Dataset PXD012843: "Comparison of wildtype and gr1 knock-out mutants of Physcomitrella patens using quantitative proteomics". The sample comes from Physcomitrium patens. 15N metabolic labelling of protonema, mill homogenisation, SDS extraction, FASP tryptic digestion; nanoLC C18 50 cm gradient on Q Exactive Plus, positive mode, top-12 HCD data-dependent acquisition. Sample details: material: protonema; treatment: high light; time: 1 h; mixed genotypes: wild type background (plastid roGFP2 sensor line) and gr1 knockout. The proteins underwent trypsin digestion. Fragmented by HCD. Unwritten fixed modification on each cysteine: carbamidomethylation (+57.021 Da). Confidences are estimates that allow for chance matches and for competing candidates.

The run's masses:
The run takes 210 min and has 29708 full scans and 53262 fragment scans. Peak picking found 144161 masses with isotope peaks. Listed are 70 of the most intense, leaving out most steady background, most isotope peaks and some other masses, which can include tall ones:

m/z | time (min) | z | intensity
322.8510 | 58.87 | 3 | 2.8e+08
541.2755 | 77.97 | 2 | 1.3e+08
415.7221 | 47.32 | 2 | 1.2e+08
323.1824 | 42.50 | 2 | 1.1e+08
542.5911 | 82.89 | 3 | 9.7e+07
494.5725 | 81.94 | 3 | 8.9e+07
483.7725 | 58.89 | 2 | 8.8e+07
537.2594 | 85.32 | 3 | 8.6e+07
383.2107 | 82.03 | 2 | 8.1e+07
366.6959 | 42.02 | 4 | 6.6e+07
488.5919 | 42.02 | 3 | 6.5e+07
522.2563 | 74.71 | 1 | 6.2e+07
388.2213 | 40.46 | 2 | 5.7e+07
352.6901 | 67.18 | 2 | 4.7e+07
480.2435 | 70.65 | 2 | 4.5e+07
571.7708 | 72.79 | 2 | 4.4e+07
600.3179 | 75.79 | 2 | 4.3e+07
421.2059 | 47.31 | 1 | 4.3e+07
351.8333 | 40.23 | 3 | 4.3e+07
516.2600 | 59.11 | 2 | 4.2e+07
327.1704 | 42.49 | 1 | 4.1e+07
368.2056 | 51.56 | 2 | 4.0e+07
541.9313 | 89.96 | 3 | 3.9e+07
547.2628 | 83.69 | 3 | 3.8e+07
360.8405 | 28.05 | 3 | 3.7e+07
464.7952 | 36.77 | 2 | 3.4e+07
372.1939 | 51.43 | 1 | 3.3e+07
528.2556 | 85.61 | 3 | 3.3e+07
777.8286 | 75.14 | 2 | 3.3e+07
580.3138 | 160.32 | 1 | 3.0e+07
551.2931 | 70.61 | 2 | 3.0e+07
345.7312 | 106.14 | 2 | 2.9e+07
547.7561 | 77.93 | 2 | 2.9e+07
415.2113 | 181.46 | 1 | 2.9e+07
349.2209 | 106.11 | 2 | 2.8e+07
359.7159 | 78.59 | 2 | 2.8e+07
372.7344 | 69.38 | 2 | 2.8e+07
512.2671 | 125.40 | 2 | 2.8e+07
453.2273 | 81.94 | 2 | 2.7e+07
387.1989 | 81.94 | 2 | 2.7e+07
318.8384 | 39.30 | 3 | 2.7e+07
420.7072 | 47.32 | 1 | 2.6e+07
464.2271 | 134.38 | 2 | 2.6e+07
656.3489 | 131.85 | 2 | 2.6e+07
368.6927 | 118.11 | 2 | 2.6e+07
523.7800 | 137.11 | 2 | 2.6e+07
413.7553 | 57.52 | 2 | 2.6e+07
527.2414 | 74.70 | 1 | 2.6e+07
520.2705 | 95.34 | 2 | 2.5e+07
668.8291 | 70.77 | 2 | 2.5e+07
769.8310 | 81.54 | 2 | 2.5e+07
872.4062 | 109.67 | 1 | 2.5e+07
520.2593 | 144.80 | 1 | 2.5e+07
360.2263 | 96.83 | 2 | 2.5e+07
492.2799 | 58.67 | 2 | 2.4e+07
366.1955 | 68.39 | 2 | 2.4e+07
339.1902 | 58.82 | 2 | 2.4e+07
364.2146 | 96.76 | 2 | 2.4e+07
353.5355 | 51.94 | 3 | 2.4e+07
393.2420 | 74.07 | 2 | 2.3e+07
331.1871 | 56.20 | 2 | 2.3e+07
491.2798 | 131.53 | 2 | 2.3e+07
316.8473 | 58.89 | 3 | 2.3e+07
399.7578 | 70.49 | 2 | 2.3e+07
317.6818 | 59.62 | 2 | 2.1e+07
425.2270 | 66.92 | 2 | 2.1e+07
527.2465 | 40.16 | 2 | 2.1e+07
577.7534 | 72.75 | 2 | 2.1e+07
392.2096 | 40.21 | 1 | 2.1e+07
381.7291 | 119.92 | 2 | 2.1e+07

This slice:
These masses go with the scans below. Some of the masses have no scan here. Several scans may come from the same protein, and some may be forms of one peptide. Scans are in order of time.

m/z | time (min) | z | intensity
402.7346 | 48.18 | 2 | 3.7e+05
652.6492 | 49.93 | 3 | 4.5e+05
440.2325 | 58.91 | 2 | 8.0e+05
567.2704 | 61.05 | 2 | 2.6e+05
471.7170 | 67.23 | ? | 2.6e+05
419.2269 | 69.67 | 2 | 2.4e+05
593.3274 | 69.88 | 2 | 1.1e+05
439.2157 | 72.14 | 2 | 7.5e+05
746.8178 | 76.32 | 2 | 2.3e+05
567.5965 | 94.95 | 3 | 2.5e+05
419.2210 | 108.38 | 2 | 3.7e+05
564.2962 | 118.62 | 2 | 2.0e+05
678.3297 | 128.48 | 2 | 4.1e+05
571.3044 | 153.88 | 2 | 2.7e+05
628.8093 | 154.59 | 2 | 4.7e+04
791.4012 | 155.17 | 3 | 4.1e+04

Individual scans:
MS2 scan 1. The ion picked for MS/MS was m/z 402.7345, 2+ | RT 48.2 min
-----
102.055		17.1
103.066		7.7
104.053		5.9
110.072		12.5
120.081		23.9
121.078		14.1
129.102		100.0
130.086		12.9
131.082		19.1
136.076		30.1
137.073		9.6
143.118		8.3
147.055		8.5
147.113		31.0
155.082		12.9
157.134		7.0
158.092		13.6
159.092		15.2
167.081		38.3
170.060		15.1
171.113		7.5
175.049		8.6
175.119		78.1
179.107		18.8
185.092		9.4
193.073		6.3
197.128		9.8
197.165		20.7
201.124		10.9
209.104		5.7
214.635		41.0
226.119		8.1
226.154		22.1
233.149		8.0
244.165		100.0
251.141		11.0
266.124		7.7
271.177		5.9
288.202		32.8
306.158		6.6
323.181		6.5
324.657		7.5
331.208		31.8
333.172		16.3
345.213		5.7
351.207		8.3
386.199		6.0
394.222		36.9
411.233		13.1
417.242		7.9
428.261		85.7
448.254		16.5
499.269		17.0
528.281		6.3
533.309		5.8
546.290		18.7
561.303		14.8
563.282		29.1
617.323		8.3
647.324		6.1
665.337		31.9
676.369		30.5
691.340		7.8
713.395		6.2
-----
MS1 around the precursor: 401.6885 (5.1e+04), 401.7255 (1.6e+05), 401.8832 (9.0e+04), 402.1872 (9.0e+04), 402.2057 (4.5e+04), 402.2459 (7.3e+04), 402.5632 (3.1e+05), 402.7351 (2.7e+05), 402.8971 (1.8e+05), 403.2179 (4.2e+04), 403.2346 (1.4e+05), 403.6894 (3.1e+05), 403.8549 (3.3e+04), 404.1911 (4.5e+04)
Likeliest peptide: KIDGFPK, probability 0.95
Annotated peaks:
147.113  y1
244.165  y2
448.254  y4
563.282  y5
676.369  y6
561.303  b5
129.102  y1-H2O
130.086  y1-NH3
226.154  y2-H2O
533.309  a5
394.222  precursor-NH3^2+
120.081  F immonium
Another precursor seems to contribute: KGHAVGDIPGVR, 3+, precursor 402.56. Ions: y1 175.119, b3 323.181, y3 331.208, y4 428.261, b7 665.337, y7 713.395

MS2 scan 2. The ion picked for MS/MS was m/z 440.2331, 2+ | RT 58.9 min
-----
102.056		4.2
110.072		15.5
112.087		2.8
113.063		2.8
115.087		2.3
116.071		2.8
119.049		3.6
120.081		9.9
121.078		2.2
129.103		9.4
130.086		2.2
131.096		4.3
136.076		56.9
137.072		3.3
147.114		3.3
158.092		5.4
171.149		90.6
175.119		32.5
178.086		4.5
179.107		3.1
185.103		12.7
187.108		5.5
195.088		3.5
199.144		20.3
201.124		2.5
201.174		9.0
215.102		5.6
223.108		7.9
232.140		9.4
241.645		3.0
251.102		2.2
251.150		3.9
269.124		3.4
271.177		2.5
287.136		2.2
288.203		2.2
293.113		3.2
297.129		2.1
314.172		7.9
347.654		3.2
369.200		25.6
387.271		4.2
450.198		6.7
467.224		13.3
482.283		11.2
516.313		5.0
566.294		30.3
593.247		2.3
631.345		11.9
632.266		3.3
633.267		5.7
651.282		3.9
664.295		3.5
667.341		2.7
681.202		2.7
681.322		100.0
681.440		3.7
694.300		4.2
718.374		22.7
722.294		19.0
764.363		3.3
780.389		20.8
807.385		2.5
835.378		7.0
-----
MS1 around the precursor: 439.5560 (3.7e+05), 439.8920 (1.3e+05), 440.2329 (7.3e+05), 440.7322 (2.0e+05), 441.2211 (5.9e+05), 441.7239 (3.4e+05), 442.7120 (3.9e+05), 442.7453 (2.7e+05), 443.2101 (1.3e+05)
Likeliest peptide: VVDVYER, probability 0.99
Annotated peaks:
175.119  y1
467.224  y3
566.294  y4
681.322  y5
780.389  y6
199.144  b2
314.172  b3
158.092  y1-NH3
287.136  y2-NH3
450.198  y3-NH3
664.295  y5-NH3
171.149  a2
187.108  internal VD-CO
215.102  internal VD
293.113  internal YE
102.056  E immonium
112.087  R-NH3 immonium
136.076  Y immonium
Another precursor seems to contribute: YSDEVIR, 2+, precursor 441.22. Ions: b2 251.102, y2 288.203, y3 387.271, y4 516.313, y5 631.345, y6 718.374

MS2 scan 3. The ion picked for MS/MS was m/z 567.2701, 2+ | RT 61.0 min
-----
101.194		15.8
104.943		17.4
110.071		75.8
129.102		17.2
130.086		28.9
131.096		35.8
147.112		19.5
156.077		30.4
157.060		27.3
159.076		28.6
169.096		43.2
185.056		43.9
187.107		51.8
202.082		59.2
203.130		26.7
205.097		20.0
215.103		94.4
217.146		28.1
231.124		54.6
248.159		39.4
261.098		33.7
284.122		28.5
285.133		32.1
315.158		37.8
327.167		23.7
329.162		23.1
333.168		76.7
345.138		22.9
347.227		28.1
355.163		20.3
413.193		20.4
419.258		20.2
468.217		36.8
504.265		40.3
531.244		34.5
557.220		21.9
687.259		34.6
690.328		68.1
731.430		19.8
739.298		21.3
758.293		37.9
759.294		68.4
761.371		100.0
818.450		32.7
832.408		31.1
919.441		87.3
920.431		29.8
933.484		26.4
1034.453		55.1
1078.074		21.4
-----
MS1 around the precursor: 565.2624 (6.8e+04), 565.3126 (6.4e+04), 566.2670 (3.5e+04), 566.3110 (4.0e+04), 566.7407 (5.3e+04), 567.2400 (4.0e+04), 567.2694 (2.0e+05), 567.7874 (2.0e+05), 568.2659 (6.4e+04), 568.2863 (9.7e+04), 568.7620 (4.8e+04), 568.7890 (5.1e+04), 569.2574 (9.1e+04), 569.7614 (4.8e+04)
Likeliest peptide: VDSAAADDLEK, probability 0.99
Annotated peaks:
147.112  y1
504.265  y4
690.328  y6
761.371  y7
832.408  y8
919.441  y9
1034.453  y10
215.103  b2
129.102  y1-H2O
130.086  y1-NH3
284.122  b3-H2O
355.163  b4-H2O
187.107  a2
345.138  internal DSAA

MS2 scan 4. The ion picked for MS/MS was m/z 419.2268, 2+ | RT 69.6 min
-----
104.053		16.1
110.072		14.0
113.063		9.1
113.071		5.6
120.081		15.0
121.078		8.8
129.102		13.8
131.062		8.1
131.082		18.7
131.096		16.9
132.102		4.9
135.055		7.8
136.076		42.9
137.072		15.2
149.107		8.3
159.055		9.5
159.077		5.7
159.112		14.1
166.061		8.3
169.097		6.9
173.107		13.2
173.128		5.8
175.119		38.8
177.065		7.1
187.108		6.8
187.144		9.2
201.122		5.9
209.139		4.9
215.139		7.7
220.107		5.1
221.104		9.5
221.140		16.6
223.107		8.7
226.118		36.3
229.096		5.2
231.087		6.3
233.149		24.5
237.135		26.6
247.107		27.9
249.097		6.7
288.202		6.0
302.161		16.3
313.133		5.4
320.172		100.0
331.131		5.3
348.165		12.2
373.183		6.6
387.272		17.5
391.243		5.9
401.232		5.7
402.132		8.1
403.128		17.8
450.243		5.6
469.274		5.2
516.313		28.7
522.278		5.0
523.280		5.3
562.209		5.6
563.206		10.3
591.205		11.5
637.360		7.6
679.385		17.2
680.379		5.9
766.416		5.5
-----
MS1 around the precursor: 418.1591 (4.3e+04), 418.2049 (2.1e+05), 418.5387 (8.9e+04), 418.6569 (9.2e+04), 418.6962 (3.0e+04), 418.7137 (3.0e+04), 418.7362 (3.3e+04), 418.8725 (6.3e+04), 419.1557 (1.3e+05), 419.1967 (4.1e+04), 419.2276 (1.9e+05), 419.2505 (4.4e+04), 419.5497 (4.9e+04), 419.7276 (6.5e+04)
Likeliest peptide: ASYEVLR, probability 0.99
Annotated peaks:
175.119  y1
288.202  y2
387.272  y3
516.313  y4
679.385  y5
766.416  y6
159.077  b2
131.082  a2
136.076  Y immonium

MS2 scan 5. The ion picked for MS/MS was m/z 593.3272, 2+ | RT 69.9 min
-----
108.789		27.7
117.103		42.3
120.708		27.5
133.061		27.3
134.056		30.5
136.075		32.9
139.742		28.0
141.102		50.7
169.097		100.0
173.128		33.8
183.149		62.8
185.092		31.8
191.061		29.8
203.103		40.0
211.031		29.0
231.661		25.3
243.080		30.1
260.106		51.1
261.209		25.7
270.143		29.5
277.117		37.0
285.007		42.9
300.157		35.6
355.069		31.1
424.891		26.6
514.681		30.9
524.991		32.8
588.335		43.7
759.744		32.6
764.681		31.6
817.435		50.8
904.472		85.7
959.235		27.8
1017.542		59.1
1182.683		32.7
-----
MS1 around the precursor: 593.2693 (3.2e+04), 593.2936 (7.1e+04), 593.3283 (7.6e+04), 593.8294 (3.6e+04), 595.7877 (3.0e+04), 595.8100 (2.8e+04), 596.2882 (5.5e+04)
Likeliest peptide: APISSAAPISSGK, probability 0.90
Annotated peaks:
588.335  y6
817.435  y9
904.472  y10
169.097  b2
141.102  a2

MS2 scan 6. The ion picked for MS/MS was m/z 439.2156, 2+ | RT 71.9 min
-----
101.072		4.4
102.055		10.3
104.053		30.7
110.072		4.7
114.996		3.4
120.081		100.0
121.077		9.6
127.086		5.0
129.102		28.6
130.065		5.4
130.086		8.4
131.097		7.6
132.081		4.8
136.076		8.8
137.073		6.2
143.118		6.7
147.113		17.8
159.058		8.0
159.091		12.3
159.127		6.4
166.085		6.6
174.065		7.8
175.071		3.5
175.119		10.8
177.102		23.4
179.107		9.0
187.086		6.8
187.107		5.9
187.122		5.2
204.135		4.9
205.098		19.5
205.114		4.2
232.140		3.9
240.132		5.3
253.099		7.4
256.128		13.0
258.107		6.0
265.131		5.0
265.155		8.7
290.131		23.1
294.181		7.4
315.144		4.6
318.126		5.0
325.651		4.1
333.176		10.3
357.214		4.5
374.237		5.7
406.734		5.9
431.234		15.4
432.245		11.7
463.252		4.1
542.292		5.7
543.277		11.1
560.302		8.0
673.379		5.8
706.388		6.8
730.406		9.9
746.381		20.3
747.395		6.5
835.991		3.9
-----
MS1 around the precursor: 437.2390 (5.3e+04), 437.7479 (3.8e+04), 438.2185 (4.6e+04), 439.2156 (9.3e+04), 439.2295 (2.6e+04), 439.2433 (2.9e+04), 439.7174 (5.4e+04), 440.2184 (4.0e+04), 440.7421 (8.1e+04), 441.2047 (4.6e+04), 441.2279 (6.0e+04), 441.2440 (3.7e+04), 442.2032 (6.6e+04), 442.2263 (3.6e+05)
Likeliest peptide: MWQVGEK, probability 0.99
Annotated peaks:
147.113  y1
333.176  y3
432.245  y4
560.302  y5
746.381  y6
318.126  b2
129.102  y1-H2O
130.086  y1-NH3
542.292  y5-H2O
543.277  y5-NH3
290.131  a2
101.072  Q immonium
102.055  E immonium
104.053  M immonium
159.091  W immonium

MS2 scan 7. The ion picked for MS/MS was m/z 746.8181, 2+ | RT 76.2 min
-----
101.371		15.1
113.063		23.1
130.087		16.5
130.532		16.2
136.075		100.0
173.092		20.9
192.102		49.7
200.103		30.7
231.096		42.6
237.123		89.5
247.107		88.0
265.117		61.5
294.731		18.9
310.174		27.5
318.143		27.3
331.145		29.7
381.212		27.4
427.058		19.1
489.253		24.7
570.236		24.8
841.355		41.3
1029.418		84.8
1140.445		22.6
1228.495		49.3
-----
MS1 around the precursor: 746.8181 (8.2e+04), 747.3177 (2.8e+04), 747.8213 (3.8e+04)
Likeliest peptide: YTAQGMSEEDAYK, probability 0.90
Annotated peaks:
310.174  y2
381.212  y3
841.355  y7
1029.418  y9
1228.495  y11
265.117  b2
130.087  y1-NH3
1140.445  y10-NH3
570.236  y10-H2O^2+
247.107  b2-H2O
318.143  b3-H2O
237.123  a2
173.092  internal TA
200.103  internal AQ
136.075  Y immonium

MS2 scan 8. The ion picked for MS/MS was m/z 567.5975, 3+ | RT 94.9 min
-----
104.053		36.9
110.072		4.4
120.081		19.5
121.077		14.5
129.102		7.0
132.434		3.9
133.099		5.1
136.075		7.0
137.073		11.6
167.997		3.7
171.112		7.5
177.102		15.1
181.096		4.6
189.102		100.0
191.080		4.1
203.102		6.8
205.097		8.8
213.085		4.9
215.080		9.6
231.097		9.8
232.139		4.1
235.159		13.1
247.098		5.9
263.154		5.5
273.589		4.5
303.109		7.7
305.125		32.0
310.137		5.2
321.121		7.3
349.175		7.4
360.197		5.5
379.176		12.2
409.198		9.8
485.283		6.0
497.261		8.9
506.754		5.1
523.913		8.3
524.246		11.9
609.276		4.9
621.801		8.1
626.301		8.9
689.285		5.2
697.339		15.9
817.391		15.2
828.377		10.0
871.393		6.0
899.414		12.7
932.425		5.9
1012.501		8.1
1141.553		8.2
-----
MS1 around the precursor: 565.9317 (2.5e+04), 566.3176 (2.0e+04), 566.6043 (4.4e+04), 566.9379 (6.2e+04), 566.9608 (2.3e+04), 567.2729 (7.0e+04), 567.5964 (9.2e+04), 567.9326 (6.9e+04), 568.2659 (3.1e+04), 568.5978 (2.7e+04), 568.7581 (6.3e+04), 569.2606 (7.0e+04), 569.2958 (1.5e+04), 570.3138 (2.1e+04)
Likeliest peptide: MPTETELAMAEHQGR, probability 0.99
Annotated peaks:
232.139  y2
360.197  y3
497.261  y4
626.301  y5
697.339  y6
349.175  y6^2+
828.377  y7
899.414  y8
1012.501  y9
506.754  y9^2+
1141.553  y10
621.801  y11^2+
523.913  y14^3+
689.285  b6
609.276  y5-NH3
104.053  M immonium
110.072  H immonium
524.246  y14^3+ isotope

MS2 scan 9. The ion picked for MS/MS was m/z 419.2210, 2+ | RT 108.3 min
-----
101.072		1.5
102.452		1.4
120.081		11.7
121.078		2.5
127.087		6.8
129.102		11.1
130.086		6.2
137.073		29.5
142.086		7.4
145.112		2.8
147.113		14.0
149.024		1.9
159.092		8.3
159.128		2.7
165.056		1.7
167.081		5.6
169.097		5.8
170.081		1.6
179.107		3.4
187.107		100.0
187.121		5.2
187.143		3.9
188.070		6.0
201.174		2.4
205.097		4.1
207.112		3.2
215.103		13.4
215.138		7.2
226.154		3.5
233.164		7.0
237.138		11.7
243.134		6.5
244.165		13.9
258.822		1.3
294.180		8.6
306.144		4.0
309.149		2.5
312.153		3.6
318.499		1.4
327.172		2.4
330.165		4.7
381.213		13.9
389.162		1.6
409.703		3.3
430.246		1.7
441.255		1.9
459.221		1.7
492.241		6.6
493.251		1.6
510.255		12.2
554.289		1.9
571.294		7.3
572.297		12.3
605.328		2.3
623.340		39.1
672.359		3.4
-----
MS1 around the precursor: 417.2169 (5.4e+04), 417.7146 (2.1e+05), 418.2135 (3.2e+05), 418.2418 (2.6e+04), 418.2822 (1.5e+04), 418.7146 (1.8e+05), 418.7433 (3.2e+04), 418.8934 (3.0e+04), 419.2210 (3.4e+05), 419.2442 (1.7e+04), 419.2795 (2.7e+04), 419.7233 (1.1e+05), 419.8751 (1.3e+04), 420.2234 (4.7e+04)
Likeliest peptide: DVLESFK, probability 0.90
Annotated peaks:
147.113  y1
294.180  y2
381.213  y3
510.255  y4
623.340  y5
215.103  b2
129.102  y1-H2O
130.086  y1-NH3
492.241  y4-H2O
605.328  y5-H2O
187.107  a2
215.138  internal LE-CO
243.134  internal LE
312.153  internal LES-H2O
330.165  internal LES
120.081  F immonium

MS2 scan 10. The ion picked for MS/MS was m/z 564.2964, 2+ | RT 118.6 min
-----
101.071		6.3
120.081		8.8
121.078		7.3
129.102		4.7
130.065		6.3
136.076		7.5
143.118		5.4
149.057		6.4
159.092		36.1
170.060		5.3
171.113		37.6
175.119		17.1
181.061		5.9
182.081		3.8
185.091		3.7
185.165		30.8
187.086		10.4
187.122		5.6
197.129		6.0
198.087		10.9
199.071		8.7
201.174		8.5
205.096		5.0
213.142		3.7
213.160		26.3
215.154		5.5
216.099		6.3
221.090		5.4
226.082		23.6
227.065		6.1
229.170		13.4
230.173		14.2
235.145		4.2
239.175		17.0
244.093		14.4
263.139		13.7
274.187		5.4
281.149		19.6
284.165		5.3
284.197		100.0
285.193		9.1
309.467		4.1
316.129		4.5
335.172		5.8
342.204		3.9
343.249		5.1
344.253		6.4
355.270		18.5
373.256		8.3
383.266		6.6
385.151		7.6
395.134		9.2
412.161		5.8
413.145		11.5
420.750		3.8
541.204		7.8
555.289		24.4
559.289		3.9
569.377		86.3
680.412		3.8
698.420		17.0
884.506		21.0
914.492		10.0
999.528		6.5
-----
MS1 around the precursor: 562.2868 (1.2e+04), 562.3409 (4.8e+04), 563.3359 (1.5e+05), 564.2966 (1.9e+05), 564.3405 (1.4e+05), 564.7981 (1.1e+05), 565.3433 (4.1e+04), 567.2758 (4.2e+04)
Likeliest peptide: QDWEPVVVR, probability 0.99
Annotated peaks:
175.119  y1
274.187  y2
373.256  y3
569.377  y5
285.193  y5^2+
698.420  y6
884.506  y7
999.528  y8
244.093  b2
680.412  y6-H2O
226.082  b2-H2O
227.065  b2-NH3
412.161  b3-H2O
413.145  b3-NH3
541.204  b4-H2O
101.071  a1
216.099  a2
555.289  precursor-H2O^2+
159.092  W immonium

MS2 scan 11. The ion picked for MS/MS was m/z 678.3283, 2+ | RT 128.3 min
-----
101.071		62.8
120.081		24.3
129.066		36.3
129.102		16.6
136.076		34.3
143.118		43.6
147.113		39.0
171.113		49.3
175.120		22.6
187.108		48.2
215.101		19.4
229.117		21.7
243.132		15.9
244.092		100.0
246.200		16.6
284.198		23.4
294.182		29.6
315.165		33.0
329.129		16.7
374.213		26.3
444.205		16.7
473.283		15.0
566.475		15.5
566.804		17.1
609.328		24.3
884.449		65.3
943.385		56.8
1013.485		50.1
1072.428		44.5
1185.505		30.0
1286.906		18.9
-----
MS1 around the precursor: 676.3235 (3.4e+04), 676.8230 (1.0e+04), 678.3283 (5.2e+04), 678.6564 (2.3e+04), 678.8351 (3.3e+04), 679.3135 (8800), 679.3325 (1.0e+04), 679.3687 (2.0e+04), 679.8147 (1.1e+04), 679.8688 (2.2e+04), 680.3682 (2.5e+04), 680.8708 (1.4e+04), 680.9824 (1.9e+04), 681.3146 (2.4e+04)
Likeliest peptide: GADVEFQSEVFK, probability 0.99
Annotated peaks:
147.113  y1
294.182  y2
609.328  y5
884.449  y7
1013.485  y8
129.066  b2
244.092  b3
129.102  y1-H2O
101.071  a2
187.108  internal DV-CO
215.101  internal DV
229.117  internal VE
444.205  internal QSEV
120.081  F immonium

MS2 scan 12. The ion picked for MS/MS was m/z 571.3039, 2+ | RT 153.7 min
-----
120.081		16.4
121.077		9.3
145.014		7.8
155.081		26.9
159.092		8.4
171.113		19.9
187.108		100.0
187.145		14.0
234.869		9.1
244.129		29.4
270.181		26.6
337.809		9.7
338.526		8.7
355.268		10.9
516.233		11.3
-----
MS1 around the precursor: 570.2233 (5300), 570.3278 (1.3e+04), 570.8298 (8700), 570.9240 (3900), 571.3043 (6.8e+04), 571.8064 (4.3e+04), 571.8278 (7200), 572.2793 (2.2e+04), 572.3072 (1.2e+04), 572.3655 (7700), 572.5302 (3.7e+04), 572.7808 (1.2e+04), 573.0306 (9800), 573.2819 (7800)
Likeliest peptide: IGVIGWGSQGPA, probability 0.90
Annotated peaks:
187.108  y2
244.129  y3
171.113  b2
270.181  b3
155.081  internal GP
159.092  W immonium

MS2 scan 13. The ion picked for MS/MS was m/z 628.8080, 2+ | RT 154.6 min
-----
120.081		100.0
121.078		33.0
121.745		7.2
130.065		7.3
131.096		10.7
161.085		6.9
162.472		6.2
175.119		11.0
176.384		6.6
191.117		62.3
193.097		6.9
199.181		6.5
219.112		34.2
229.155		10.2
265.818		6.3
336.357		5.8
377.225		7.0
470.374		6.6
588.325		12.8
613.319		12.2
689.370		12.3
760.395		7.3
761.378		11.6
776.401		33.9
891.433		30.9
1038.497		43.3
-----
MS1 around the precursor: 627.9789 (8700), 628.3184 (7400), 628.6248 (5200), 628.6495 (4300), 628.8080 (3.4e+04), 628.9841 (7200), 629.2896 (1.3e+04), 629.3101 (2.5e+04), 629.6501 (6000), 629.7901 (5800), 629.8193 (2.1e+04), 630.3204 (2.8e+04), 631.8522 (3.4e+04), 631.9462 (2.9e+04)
Likeliest peptide: AFFDSTGGLWR, probability 0.99
Annotated peaks:
175.119  y1
588.325  y5
689.370  y6
776.401  y7
891.433  y8
1038.497  y9
219.112  b2
191.117  a2
120.081  F immonium

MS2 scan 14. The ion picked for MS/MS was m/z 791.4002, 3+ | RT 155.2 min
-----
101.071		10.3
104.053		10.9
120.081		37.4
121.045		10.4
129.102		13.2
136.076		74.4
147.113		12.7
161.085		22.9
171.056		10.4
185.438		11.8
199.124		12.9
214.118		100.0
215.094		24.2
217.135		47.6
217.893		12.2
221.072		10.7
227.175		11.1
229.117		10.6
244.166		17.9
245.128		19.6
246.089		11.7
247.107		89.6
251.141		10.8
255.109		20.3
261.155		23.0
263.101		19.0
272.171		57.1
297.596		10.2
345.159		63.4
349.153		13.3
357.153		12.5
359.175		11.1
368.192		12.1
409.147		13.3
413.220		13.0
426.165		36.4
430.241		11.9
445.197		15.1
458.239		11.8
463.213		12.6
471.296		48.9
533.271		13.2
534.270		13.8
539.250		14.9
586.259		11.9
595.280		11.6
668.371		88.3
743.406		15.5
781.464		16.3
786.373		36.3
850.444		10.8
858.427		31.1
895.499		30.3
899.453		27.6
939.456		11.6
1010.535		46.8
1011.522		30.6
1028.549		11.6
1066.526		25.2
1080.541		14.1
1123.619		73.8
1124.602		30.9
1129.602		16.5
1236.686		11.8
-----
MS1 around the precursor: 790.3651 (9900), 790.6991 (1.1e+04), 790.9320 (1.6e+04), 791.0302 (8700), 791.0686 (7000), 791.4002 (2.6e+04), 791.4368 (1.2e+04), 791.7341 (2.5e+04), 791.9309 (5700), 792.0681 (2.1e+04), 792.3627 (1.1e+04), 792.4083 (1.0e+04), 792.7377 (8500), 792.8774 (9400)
Likeliest peptide: FDYILTQQAYTAVDNGTPINK, probability 0.99
Annotated peaks:
147.113  y1
261.155  y2
471.296  y4
743.406  y7
858.427  y8
1028.549  y10
1129.602  y11
263.101  b2
426.165  b3
539.250  b4
1080.541  b9
129.102  y1-H2O
1010.535  y10-H2O
1011.522  y10-NH3
101.071  Q immonium
120.081  F immonium
136.076  Y immonium

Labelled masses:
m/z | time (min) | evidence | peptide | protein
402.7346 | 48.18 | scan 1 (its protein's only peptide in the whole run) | KIDGFPK | 3-oxo-5-alpha-steroid 4-dehydrogenase C-terminal domain-containing protein (A9S7D3) (rests on one peptide)
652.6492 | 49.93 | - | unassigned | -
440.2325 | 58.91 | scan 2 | VVDVYER | Suppressor of forked domain-containing protein (A0A2K1L9B4)
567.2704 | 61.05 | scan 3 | VDSAAADDLEK | Suppressor of forked domain-containing protein (A0A2K1L9B4)
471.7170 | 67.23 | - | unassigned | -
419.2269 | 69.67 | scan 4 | ASYEVLR | Suppressor of forked domain-containing protein (A0A2K1L9B4)
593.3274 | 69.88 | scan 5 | APISSAAPISSGK | NAD(P)H dehydrogenase (quinone) (A9U3P8)
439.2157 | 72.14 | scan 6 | MWQVGEK | Ketol-acid reductoisomerase, chloroplastic (A9TQQ1)
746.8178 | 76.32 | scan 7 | YTAQGMSEEDAYK | Ketol-acid reductoisomerase, chloroplastic (A9TQQ1)
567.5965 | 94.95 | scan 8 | MPTETELAMAEHQGR | NAD(P)H dehydrogenase (quinone) (A9U3P8)
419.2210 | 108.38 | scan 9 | DVLESFK | a variant or close relative of Ketol-acid reductoisomerase, chloroplastic (A9TQQ1)
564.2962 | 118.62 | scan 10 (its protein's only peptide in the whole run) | QDWEPVVVR | HTH cro/C1-type domain-containing protein (A9RY76) (rests on one peptide)
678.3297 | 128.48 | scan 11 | GADVEFQSEVFK | a variant or close relative of Ketol-acid reductoisomerase, chloroplastic (A9TQQ1)
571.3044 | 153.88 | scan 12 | IGVIGWGSQGPA | Ketol-acid reductoisomerase, chloroplastic (A9TQQ1)
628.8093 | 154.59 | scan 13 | AFFDSTGGLWR | NAD(P)H dehydrogenase (quinone) (A9U3P8)
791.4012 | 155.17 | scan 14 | FDYILTQQAYTAVDNGTPINK | Ketol-acid reductoisomerase, chloroplastic (A9TQQ1)

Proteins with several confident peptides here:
- Scans 2, 3 and 4: 3 peptides of Suppressor of forked domain-containing protein (LOC112276445, A0A2K1L9B4). These scans cover residues 138-144, 293-303 and 434-440 of its 773 residues.
- Scans 5, 8 and 13: 3 peptides of NAD(P)H dehydrogenase (quinone) (LOC112274137, A9U3P8). These scans cover residues 91-103, 193-203 and 278-292 of its 304 residues.
- Scans 6, 7, 9, 11, 12 and 14: 6 peptides of Ketol-acid reductoisomerase, chloroplastic (LOC112296085, A9TQQ1) or of its close relatives.